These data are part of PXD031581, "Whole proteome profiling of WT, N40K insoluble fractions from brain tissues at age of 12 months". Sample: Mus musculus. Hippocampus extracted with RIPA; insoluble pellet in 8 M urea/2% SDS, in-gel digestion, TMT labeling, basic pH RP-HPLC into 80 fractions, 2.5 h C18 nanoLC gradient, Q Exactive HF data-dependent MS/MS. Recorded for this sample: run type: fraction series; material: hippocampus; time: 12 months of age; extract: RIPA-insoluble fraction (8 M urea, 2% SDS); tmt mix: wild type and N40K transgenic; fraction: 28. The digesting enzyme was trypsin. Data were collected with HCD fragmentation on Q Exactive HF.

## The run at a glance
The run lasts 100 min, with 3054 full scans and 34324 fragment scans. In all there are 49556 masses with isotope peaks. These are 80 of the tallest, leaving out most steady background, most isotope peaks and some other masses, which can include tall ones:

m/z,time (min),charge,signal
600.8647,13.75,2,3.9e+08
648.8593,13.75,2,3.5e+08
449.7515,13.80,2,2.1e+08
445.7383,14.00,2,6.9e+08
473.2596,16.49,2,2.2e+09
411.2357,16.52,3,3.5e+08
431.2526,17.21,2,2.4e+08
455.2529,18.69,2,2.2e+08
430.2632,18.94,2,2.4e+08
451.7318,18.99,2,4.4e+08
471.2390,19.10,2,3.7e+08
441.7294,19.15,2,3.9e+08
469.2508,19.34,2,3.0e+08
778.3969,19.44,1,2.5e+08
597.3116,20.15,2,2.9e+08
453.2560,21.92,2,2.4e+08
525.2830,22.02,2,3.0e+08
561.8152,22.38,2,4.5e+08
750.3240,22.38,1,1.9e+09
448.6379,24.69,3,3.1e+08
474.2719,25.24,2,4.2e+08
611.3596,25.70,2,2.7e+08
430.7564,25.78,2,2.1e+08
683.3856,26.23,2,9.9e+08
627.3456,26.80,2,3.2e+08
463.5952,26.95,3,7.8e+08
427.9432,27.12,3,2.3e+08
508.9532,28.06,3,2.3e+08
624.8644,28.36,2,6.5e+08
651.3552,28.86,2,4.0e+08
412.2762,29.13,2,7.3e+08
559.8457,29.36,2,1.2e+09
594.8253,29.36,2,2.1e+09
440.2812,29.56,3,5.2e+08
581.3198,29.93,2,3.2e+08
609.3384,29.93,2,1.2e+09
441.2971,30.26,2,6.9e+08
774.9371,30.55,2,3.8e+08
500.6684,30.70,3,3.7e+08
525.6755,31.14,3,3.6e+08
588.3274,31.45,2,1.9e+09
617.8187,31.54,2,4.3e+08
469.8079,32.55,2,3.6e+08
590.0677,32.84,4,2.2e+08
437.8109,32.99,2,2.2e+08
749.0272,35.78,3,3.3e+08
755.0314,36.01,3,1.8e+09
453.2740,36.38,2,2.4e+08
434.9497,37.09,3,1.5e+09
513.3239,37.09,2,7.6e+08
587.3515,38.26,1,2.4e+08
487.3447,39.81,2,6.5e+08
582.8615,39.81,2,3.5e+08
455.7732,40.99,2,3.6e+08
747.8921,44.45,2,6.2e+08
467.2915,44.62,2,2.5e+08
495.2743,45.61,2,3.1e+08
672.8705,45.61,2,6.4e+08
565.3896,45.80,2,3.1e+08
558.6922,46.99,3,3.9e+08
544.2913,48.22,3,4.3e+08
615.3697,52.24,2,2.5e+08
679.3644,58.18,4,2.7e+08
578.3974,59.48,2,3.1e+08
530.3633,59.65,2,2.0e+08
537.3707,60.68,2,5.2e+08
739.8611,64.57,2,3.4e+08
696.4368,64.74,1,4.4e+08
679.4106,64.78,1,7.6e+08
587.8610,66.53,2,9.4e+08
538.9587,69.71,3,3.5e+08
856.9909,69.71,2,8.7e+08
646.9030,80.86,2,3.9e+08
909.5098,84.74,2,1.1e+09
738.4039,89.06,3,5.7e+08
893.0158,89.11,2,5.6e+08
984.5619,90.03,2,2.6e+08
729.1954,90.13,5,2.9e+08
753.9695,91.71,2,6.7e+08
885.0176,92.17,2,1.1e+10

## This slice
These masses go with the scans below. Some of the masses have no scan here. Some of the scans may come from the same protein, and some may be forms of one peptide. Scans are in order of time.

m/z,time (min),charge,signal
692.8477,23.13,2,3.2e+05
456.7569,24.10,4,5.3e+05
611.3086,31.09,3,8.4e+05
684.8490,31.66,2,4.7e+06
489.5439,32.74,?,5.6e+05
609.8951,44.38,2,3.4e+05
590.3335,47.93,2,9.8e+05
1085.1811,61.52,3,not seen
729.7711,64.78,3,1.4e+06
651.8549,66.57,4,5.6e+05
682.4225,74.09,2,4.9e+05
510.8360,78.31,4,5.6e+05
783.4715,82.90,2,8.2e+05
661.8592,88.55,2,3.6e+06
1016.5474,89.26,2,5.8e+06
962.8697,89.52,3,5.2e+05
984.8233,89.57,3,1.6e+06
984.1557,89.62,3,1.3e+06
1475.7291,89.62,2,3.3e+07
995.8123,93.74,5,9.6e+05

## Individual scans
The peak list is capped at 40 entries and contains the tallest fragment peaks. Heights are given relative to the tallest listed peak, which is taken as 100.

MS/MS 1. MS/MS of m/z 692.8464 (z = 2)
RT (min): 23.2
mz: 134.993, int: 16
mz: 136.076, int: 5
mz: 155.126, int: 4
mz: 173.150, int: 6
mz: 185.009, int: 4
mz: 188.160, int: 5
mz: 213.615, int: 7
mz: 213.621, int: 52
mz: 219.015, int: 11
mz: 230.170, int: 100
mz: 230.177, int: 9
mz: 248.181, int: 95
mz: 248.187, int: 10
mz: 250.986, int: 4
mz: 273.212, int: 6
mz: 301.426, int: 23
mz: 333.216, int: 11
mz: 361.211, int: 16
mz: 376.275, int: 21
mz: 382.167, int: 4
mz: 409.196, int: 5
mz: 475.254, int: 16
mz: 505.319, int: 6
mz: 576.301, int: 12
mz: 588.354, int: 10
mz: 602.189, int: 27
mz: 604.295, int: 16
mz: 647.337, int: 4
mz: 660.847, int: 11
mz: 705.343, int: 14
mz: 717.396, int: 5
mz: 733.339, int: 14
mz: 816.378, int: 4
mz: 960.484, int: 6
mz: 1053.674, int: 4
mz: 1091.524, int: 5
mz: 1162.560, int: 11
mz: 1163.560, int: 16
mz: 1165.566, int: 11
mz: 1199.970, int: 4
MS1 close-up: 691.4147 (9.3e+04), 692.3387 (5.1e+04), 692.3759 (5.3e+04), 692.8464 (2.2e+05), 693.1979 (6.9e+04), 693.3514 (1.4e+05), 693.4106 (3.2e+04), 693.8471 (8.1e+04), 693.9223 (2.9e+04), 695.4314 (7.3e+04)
Top hit: [TMT6plex]-MNEEM[Oxidation]EK[TMT6plex]
Confidence: 99%
Close rivals: none
Assignments: 230.170 is tag ion; 333.216 is a1+; 361.211 is b1+; 376.275 is y1+; 475.254 is b2+; 505.319 is y2+; 576.301 is a3+; 588.354 is y3-CH4SO+; 604.295 is b3+; 660.847 is prec-CH4SO++; 705.343 is a4+; 717.396 is y4-CH4SO+; 733.339 is b4+; 816.378 is b5-CH4SO+; 960.484 is y6-CH4SO+

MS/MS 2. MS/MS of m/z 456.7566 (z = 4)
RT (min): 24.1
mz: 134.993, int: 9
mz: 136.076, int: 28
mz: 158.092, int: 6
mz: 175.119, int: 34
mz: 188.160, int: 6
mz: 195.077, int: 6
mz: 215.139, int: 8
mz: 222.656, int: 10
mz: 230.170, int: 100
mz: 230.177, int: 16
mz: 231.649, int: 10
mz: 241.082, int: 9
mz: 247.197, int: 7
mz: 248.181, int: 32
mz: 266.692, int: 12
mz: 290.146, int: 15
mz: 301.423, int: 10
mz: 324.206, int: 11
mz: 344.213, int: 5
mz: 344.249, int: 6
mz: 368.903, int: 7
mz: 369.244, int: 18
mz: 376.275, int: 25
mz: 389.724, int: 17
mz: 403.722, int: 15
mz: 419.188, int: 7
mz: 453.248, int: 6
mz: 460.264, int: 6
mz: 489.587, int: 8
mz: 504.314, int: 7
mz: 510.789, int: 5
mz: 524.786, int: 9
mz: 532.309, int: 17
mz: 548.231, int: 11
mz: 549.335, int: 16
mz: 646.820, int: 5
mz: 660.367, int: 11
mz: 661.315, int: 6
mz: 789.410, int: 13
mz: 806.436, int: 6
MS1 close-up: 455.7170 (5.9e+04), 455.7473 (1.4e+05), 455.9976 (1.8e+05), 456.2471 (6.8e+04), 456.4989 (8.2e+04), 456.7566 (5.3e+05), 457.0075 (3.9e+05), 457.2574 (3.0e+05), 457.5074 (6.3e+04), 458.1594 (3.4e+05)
Top hit: [TMT6plex]-RYQEIEEDRK[TMT6plex]
Confidence: 99%
Close rivals: none
Assignments: 136.076 is imm Y; 230.170 is tag ion; 266.692 is y2++; 324.206 is y3++; 376.275 is y1+; 403.722 is b4++; 453.248 is y5++; 460.264 is b5++; 524.786 is b6++; 532.309 is b2-NH3+; 549.335 is b2+; 646.820 is b8++; 660.367 is b3-NH3+; 789.410 is b4-NH3+; 806.436 is b4+

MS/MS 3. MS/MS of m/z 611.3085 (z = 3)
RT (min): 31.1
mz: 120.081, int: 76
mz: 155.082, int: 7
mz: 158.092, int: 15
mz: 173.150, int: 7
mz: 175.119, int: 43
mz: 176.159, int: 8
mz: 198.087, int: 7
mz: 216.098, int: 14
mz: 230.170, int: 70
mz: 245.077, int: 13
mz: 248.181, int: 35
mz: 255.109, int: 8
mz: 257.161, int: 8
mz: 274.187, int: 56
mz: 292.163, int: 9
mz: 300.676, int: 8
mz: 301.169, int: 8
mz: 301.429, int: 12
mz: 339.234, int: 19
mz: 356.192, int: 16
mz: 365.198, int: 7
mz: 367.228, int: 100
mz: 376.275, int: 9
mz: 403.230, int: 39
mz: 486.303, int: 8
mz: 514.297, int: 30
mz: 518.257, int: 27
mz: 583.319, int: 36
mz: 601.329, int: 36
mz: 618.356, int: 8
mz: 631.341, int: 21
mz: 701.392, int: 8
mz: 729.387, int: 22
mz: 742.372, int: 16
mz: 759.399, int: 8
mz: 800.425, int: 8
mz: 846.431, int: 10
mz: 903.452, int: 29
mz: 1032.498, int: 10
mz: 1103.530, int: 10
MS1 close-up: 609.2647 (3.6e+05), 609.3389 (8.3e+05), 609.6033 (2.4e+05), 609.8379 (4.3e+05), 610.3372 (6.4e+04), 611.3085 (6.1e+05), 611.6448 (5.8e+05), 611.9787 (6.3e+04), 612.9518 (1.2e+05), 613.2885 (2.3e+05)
Top hit: [TMT6plex]-HFSQAEGSQLDEVR
Confidence: 99%
Close rivals: none
Assignments: 120.081 is imm F; 158.092 is y1-NH3+; 175.119 is y1+; 198.087 is SQ-H2O internal; 216.098 is SQ internal; 230.170 is tag ion; 245.077 is DE internal; 257.161 is y2-NH3+; 274.187 is y2+; 292.163 is b3-H2O++; 301.169 is b3++; 339.234 is a1+; 356.192 is b4-H2O++; 365.198 is b4++; 367.228 is b1+; 403.230 is y3+; 486.303 is a2+; 514.297 is b2+; 518.257 is y4+; 583.319 is b3-H2O+; 601.329 is b3+; 631.341 is y5+; 701.392 is a4+; 729.387 is b4+; 742.372 is y6-NH3+; 759.399 is y6+; 800.425 is b5+; 846.431 is y7+; 903.452 is y8+; 1032.498 is y9+; 1103.530 is y10+

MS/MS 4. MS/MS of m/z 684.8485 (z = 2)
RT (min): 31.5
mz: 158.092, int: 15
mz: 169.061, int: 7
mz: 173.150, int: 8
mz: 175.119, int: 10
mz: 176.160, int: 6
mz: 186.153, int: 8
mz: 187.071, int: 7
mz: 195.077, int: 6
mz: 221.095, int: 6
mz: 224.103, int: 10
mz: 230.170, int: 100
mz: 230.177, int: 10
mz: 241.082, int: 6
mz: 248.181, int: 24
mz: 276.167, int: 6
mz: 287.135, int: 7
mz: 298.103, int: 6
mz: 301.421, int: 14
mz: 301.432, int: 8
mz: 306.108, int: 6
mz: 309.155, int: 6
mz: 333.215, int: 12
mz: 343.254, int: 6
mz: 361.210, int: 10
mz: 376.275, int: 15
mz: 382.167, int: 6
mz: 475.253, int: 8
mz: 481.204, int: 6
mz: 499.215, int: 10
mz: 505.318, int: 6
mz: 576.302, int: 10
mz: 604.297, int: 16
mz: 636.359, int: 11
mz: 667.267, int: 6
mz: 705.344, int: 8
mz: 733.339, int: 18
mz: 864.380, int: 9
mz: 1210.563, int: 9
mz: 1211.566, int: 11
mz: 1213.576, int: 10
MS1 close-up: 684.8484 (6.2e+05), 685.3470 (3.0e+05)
Relative to scan 1, the neutral mass is about 16.00 Da lighter. Recurring here: scan 1's b1+, b2+, b3+, b4+, y1+ and y2+.
Top hit: [TMT6plex]-MNEEMEK[TMT6plex]
Confidence: 99%
Close rivals: none
Assignments: 230.170 is tag ion; 333.215 is a1+; 361.210 is b1+; 376.275 is y1+; 475.253 is b2+; 505.318 is y2+; 576.302 is a3+; 604.297 is b3+; 636.359 is y3+; 705.344 is a4+; 733.339 is b4+; 864.380 is b5+

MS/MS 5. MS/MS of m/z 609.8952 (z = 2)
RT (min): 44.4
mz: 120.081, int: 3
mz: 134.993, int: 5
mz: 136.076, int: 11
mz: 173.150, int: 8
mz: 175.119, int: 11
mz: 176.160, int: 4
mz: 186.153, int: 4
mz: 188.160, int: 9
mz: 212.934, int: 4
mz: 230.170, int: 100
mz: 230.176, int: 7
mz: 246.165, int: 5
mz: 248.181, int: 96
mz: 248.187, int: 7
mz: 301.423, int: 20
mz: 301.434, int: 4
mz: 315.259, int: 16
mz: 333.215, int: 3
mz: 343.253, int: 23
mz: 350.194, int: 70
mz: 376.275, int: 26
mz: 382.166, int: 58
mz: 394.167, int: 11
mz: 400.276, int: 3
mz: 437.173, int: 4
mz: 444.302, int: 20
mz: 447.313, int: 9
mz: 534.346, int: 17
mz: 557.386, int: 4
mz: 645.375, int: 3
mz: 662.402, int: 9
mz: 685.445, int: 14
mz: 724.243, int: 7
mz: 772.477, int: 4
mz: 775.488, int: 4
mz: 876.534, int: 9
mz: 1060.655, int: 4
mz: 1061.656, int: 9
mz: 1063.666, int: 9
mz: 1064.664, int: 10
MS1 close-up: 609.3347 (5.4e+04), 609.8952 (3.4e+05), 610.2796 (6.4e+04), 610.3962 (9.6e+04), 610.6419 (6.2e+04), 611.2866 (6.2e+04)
Top hit: [TMT6plex]-LTLQSAK[TMT6plex]
Confidence: 99%
Close rivals: none
Assignments: 230.170 is tag ion; 315.259 is a1+; 343.253 is b1+; 376.275 is y1+; 444.302 is b2+; 447.313 is y2+; 534.346 is y3+; 557.386 is b3+; 645.375 is y4-NH3+; 662.402 is y4+; 685.445 is b4+; 772.477 is b5+; 775.488 is y5+; 876.534 is y6+

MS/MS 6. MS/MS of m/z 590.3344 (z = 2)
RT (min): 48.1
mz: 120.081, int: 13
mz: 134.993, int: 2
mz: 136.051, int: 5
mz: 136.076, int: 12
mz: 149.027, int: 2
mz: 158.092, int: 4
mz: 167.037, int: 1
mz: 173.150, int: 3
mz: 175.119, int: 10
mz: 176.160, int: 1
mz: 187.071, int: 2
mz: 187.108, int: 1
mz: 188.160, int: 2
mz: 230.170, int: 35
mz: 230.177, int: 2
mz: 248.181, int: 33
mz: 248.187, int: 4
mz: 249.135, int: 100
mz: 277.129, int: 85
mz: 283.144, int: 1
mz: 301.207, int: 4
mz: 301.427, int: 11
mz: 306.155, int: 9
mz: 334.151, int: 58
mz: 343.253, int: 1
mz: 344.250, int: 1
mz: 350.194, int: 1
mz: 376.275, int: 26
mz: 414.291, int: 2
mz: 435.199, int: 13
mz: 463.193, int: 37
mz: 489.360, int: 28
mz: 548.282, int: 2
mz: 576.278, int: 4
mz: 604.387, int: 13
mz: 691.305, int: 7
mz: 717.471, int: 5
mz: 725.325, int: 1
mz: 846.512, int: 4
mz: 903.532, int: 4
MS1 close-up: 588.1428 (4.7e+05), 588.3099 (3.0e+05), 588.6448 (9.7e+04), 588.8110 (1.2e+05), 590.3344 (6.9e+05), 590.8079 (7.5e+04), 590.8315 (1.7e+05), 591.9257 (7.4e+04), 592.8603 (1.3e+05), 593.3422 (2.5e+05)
Top hit: [Acetyl]-M[Oxidation]ATTLDLK[TMT6plex]
Confidence: 40%
Close rivals: something else (confidence 60%)
Assignments: 230.170 is tag ion; 376.275 is y1+; 489.360 is y2+; 604.387 is y3+; 717.471 is y4+

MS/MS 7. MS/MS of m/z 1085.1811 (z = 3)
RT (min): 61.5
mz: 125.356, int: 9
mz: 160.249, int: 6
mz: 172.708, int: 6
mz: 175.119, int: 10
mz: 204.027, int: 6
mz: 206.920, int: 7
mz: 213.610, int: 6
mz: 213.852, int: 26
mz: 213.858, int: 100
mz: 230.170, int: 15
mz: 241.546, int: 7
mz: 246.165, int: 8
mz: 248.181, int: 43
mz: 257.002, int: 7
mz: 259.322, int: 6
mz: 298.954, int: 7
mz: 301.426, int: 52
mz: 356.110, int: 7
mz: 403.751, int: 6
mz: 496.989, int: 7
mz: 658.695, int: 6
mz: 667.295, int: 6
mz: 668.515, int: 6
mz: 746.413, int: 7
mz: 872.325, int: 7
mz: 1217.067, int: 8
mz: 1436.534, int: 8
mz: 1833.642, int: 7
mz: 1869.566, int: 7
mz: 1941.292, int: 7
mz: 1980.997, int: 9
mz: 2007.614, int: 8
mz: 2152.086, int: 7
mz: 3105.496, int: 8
Top hit: unidentified

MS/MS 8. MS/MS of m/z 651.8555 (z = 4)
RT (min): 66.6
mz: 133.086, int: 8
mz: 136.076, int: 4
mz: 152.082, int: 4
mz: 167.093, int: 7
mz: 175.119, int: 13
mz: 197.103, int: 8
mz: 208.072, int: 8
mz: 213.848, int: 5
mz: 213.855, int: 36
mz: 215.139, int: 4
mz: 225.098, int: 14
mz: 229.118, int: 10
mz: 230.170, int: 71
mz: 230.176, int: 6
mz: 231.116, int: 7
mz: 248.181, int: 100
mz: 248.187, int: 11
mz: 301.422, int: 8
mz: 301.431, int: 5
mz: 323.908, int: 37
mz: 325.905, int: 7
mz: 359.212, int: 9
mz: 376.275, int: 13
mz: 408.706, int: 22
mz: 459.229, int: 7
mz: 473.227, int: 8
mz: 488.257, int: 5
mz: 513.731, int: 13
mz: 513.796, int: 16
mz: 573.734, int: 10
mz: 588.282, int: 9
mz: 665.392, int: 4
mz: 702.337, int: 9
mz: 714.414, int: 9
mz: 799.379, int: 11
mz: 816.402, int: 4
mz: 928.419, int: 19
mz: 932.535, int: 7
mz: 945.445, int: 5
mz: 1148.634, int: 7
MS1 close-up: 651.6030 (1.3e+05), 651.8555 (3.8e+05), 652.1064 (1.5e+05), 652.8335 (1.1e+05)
Top hit: [TMT6plex]-ALFRADLALIDTPDAESIAESR at M+1
Confidence: 40%
Close rivals: [TMT6plex]-EQEFDLQLLERAAQGDRK[TMT6plex] (confidence 5%); something else (confidence 55%)
Different peptides fit this precursor.
Assignments, assuming the first: 175.119 is y1+; 230.170 is tag ion; 588.282 is y11++; 702.337 is y13++

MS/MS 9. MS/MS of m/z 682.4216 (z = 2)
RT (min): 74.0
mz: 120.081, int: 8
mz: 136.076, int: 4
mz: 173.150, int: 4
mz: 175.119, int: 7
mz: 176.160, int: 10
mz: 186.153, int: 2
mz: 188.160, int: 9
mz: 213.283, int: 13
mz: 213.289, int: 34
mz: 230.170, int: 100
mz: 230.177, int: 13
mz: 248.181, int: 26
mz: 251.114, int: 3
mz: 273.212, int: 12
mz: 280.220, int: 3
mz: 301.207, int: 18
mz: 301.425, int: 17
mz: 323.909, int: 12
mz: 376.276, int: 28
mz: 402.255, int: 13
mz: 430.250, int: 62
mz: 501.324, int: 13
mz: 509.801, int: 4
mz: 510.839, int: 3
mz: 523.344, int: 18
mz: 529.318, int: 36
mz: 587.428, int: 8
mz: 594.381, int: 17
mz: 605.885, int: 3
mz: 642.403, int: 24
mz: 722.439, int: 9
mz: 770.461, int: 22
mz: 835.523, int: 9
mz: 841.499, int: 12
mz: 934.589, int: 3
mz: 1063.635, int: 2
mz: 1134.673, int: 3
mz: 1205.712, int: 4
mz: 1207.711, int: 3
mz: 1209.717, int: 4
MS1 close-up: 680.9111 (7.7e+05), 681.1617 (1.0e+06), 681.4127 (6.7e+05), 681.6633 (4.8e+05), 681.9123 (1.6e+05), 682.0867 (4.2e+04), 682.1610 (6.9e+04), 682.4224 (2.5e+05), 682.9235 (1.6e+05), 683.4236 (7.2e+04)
Top hit: [TMT6plex]-AEVLQAFK[TMT6plex]
Confidence: 99%
Close rivals: none
Assignments: 120.081 is imm F; 230.170 is tag ion; 273.212 is a1+; 301.207 is b1+; 376.276 is y1+; 402.255 is a2+; 430.250 is b2+; 501.324 is a3+; 523.344 is y2+; 529.318 is b3+; 594.381 is y3+; 642.403 is b4+; 722.439 is y4+; 770.461 is b5+; 835.523 is y5+; 841.499 is b6+; 934.589 is y6+; 1063.635 is y7+

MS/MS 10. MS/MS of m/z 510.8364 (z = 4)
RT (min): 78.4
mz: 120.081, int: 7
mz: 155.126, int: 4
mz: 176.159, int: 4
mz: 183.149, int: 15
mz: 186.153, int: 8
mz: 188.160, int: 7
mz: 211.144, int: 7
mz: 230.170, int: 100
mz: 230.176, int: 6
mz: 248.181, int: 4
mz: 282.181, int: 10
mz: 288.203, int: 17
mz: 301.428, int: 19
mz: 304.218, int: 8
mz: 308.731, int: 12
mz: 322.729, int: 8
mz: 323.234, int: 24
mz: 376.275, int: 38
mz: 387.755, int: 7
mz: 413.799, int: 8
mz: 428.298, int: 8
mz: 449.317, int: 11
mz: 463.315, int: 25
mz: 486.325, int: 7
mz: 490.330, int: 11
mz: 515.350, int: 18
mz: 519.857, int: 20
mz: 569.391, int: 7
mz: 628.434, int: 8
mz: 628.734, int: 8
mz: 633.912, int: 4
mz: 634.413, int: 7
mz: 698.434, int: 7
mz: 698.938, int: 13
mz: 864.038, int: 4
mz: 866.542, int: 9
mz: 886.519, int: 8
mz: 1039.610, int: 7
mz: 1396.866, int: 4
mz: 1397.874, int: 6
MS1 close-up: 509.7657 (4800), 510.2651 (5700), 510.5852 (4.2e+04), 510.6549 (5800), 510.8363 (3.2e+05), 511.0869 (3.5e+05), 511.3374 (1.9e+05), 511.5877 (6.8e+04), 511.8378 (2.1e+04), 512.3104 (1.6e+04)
Top hit: [TMT6plex]-GK[TMT6plex]PLALVEEIRK[TMT6plex]
Confidence: 99%
Close rivals: none
Assignments: 230.170 is tag ion; 282.181 is PLA internal; 322.729 is b2++; 323.234 is y3++; 376.275 is y1+; 387.755 is y4++; 463.315 is b5++; 515.350 is y2-NH3+; 519.857 is b6++; 569.391 is b7++; 628.434 is y3-NH3+; 633.912 is b8++; 698.434 is b9++; 698.938 is y10++; 886.519 is y5-NH3+; 1396.866 is y10+; 1397.874 is y10+ M+1

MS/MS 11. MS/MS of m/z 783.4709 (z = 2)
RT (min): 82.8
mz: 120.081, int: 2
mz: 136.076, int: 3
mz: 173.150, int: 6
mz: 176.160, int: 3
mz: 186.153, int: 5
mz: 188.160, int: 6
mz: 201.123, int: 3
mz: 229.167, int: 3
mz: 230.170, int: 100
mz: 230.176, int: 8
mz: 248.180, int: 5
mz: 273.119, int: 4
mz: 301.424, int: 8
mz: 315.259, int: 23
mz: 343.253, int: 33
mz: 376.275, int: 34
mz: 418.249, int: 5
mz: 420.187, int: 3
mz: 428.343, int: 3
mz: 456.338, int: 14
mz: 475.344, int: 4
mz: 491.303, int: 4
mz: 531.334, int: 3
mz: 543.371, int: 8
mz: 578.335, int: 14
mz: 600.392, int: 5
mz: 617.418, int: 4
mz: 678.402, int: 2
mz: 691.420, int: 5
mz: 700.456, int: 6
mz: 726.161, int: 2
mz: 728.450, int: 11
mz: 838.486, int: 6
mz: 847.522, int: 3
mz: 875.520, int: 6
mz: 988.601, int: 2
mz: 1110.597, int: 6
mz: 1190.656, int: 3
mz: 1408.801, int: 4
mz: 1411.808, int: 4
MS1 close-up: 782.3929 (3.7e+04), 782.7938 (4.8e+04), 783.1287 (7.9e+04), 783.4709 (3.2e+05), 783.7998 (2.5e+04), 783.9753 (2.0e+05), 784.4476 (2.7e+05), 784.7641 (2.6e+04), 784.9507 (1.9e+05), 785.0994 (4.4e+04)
Top hit: [TMT6plex]-IISGQFLSDK[TMT6plex]
Confidence: 99%
Close rivals: none
Assignments: 120.081 is imm F; 201.123 is IS internal; 230.170 is tag ion; 273.119 is SGQ internal; 315.259 is a1+; 343.253 is b1+; 376.275 is y1+; 420.187 is SGQF internal; 428.343 is a2+; 456.338 is b2+; 491.303 is y2+; 543.371 is b3+; 578.335 is y3+; 600.392 is b4+; 691.420 is y4+; 700.456 is a5+; 728.450 is b5+; 838.486 is y5+; 847.522 is a6+; 875.520 is b6+; 988.601 is b7+; 1110.597 is y8+; 1190.656 is b9+

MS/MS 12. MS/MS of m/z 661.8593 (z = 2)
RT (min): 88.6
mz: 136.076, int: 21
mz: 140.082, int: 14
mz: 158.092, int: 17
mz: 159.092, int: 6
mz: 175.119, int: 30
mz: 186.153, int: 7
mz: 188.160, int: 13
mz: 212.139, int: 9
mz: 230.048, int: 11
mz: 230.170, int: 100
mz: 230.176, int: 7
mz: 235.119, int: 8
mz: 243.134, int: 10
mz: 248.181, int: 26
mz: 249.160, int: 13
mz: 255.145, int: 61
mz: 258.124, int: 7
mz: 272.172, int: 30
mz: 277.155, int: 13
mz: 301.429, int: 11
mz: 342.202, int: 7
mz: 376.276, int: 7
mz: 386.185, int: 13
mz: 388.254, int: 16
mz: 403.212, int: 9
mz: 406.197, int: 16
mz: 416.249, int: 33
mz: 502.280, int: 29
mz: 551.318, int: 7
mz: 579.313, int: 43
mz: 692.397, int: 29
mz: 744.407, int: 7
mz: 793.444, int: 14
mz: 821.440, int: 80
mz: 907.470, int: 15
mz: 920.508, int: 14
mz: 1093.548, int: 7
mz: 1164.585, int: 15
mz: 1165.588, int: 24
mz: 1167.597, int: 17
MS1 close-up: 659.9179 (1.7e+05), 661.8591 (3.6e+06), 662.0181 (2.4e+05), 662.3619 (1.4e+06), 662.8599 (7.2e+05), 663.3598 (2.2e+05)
Top hit: [TMT6plex]-WYLEVMPR
Confidence: 99%
Close rivals: none
Assignments: 136.076 is imm Y; 158.092 is y1-NH3+; 159.092 is imm W; 175.119 is y1+; 230.170 is tag ion; 243.134 is y4-NH3++; 249.160 is YL-CO internal; 255.145 is y2-NH3+; 272.172 is y2+; 277.155 is YL internal; 342.202 is LEV internal; 386.185 is y3-NH3+; 388.254 is a1+; 403.212 is y3+; 406.197 is YLE internal; 416.249 is b1+; 502.280 is y4+; 551.318 is a2+; 579.313 is b2+; 692.397 is b3+; 744.407 is y6+; 793.444 is a4+; 821.440 is b4+; 907.470 is y7+; 920.508 is b5+

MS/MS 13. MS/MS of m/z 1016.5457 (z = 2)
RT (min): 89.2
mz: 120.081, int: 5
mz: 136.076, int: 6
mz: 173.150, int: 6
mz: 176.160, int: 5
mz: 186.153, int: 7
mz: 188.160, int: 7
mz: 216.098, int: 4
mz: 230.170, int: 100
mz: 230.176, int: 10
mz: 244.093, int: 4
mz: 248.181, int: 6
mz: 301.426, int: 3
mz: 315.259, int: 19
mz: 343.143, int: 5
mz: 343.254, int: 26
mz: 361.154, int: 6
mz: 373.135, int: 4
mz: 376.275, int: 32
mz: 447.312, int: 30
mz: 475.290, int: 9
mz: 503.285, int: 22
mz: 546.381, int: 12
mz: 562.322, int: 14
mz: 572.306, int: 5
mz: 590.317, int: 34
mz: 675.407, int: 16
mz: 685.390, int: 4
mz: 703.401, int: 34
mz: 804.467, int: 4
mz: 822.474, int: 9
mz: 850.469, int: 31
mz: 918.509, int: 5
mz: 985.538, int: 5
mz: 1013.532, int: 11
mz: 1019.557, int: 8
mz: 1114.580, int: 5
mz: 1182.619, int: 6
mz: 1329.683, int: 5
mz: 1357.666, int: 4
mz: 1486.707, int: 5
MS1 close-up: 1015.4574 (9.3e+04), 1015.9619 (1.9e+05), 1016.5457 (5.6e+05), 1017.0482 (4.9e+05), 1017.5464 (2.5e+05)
Top hit: [TMT6plex]-LC[Carbamidomethyl]SLFYTNEEVAK[TMT6plex]
Confidence: 99%
Close rivals: none
Assignments: 120.081 is imm F; 136.076 is imm Y; 216.098 is TN internal; 230.170 is tag ion; 244.093 is NE internal; 315.259 is a1+; 343.143 is C[Carbamidomethyl]SL-H2O internal; 343.254 is b1+; 361.154 is C[Carbamidomethyl]SL internal; 373.135 is NEE internal; 376.275 is y1+; 447.312 is y2+; 475.290 is a2+; 503.285 is b2+; 546.381 is y3+; 562.322 is a3+; 572.306 is b3-H2O+; 590.317 is b3+; 675.407 is a4+; 685.390 is b4-H2O+; 703.401 is b4+; 804.467 is y5+; 822.474 is a5+; 850.469 is b5+; 918.509 is y6+; 985.538 is a6+; 1013.532 is b6+; 1019.557 is y7+; 1114.580 is b7+; 1182.619 is y8+; 1329.683 is y9+; 1357.666 is b9+; 1486.707 is b10+

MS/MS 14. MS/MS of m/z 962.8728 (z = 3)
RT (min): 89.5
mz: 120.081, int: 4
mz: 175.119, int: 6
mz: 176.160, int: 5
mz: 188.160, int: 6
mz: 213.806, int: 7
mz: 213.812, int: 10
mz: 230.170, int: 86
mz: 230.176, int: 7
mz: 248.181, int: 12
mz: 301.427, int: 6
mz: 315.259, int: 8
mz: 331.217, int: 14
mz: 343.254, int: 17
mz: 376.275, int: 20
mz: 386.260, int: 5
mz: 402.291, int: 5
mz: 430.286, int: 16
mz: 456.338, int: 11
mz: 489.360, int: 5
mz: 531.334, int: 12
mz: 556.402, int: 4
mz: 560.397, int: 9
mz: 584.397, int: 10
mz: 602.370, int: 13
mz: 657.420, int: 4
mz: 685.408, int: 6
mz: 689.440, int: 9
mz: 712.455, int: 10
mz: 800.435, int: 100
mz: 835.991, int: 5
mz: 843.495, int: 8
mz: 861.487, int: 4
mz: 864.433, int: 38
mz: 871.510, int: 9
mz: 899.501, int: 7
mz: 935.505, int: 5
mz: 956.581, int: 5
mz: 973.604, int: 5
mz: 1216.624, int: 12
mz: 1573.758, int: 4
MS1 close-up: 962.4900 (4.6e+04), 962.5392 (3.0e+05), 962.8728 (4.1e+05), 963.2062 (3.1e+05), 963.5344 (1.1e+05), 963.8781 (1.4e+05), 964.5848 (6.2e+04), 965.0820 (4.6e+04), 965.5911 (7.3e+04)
Top hit: [TMT6plex]-LLQQMLK[TMT6plex]PGSDPEEGDEALK[TMT6plex] at M+1
Confidence: 99%
Close rivals: none
Assignments: 230.170 is tag ion; 315.259 is a1+; 343.254 is b1+; 376.275 is y1+; 456.338 is b2+; 489.360 is y2+; 556.402 is a3+; 560.397 is y3+; 584.397 is b3+; 657.420 is b7++; 689.440 is y4+; 712.455 is b4+; 843.495 is b5+; 861.487 is y6+; 956.581 is b6+; 1216.624 is y9+

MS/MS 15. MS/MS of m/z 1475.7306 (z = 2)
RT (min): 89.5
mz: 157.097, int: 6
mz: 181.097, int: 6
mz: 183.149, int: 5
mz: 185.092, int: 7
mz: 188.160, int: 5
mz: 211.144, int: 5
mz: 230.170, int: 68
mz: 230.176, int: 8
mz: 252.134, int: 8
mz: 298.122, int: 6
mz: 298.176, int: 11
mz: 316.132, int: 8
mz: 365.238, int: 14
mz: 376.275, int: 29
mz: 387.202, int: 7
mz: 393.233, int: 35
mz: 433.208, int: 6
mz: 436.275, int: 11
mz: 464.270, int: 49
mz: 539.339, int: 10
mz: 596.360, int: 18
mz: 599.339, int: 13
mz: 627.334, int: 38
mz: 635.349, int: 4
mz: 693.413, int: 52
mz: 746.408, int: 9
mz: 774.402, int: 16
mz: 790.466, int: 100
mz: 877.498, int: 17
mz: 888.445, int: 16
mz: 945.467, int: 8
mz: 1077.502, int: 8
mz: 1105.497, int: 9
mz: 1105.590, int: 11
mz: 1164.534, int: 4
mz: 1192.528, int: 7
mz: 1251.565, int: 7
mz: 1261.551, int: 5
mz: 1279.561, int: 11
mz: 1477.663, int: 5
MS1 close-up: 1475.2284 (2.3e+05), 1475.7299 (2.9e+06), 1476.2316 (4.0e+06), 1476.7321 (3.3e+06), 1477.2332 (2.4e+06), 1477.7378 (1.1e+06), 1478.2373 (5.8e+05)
Top hit: [TMT6plex]-YAYFNGC[Carbamidomethyl]SSPTAPLSPMSPPGYK[TMT6plex]
Confidence: 99%
Close rivals: none
Assignments: 157.097 is SP-CO internal; 183.149 is PL-CO internal; 185.092 is SP internal; 211.144 is PL internal; 230.170 is tag ion; 252.134 is PPG internal; 298.122 is SPM-H2O internal; 298.176 is PLS internal; 316.132 is SPM internal; 365.238 is a1+; 376.275 is y1+; 393.233 is b1+; 436.275 is a2+; 464.270 is b2+; 539.339 is y2+; 596.360 is y3+; 599.339 is a3+; 627.334 is b3+; 693.413 is y4+; 746.408 is a4+; 774.402 is b4+; 790.466 is y5+; 877.498 is y6+; 888.445 is b5+; 945.467 is b6+; 1077.502 is a7+; 1105.497 is b7+; 1105.590 is y8+; 1164.534 is a8+; 1192.528 is b8+; 1251.565 is a9+; 1261.551 is b9-H2O+; 1279.561 is b9+; 1477.663 is b11+

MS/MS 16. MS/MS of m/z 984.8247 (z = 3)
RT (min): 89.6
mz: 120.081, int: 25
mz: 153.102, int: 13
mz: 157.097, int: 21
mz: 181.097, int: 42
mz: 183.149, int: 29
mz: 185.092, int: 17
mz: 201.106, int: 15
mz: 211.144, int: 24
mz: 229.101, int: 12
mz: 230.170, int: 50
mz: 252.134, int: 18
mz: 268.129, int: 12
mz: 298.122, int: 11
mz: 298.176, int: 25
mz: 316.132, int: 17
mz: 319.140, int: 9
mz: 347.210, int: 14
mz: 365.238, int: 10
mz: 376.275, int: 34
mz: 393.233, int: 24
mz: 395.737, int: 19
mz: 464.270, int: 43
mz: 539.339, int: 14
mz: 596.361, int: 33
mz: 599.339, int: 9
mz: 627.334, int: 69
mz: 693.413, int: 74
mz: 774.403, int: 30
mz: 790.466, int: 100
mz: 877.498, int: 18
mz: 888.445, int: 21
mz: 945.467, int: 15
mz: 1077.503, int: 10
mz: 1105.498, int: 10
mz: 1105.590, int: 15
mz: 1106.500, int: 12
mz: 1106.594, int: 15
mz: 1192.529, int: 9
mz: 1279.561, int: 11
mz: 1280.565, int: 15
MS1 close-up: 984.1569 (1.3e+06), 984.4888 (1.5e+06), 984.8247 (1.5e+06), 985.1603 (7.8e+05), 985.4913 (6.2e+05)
Top hit: [TMT6plex]-YAYFNGC[Carbamidomethyl]SSPTAPLSPMSPPGYK[TMT6plex] at M+2
Confidence: 99%
Close rivals: none
Assignments: 120.081 is imm F; 157.097 is SP-CO internal; 183.149 is PL-CO internal; 185.092 is SP internal; 201.106 is PM-CO internal; 211.144 is PL internal; 229.101 is PM internal; 230.170 is tag ion; 252.134 is PPG internal; 298.122 is SPM-H2O internal; 298.176 is PLS internal; 316.132 is SPM internal; 319.140 is FNG internal; 347.210 is y4++; 365.238 is a1+; 376.275 is y1+; 393.233 is b1+; 395.737 is y5++; 464.270 is b2+; 539.339 is y2+; 596.361 is y3+; 599.339 is a3+; 627.334 is b3+; 693.413 is y4+; 774.403 is b4+; 790.466 is y5+; 877.498 is y6+; 888.445 is b5+; 945.467 is b6+; 1077.503 is a7+; 1105.498 is b7+; 1105.590 is y8+; 1106.500 is b7+ M+1; 1106.594 is y8+ M+1; 1192.529 is b8+; 1279.561 is b9+; 1280.565 is b9+ M+1

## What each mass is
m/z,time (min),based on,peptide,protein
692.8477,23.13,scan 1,[TMT6plex]-MNEEM[Oxidation]EK[TMT6plex],Ccdc9
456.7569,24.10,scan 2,[TMT6plex]-RYQEIEEDRK[TMT6plex],Ccdc9
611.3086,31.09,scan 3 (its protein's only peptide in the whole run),[TMT6plex]-HFSQAEGSQLDEVR,Maea (rests on one peptide)
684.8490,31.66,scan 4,[TMT6plex]-MNEEMEK[TMT6plex],Ccdc9
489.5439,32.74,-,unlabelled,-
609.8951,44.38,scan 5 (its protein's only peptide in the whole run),[TMT6plex]-LTLQSAK[TMT6plex],Nf2 (rests on one peptide)
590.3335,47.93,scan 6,[Acetyl]-M[Oxidation]ATTLDLK[TMT6plex] (only a guess),"Ccdc9, if the peptide is right"
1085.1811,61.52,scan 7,unlabelled,-
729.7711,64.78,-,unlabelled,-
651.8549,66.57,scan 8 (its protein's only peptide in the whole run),[TMT6plex]-ALFRADLALIDTPDAESIAESR at M+1 (only a guess),"Mpdz, if the peptide is right (rests on one peptide)"
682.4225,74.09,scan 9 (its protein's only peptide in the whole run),[TMT6plex]-AEVLQAFK[TMT6plex],Itpr2 (rests on one peptide)
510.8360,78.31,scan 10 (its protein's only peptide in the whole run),[TMT6plex]-GK[TMT6plex]PLALVEEIRK[TMT6plex],Ntpcr (rests on one peptide)
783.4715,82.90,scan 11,[TMT6plex]-IISGQFLSDK[TMT6plex],Plcb1
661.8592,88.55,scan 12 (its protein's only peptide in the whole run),[TMT6plex]-WYLEVMPR,Dgkg (rests on one peptide)
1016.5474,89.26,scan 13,[TMT6plex]-LC[Carbamidomethyl]SLFYTNEEVAK[TMT6plex],Matr3
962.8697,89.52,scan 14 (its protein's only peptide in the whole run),[TMT6plex]-LLQQMLK[TMT6plex]PGSDPEEGDEALK[TMT6plex] at M+1,Itpr2 (rests on one peptide)
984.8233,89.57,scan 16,[TMT6plex]-YAYFNGC[Carbamidomethyl]SSPTAPLSPMSPPGYK[TMT6plex] at M+2,Gja1
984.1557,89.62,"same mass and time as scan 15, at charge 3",[TMT6plex]-YAYFNGC[Carbamidomethyl]SSPTAPLSPMSPPGYK[TMT6plex],Gja1
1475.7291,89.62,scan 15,[TMT6plex]-YAYFNGC[Carbamidomethyl]SSPTAPLSPMSPPGYK[TMT6plex],Gja1
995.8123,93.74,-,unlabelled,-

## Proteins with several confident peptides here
- Scans 1, 2 and 4: 2 peptides of Coiled-coil domain-containing protein 9 (Ccdc9, Q8VC31). These scans cover residues 34-43 and 165-171 of its 543 residues. Scan 6 may belong here too.
- Scans 9 and 14: 2 peptides of Inositol 1,4,5-trisphosphate-gated calcium channel ITPR2 (Itpr2, Q9Z329). These scans cover residues 1088-1095 and 2121-2140 of its 2701 residues.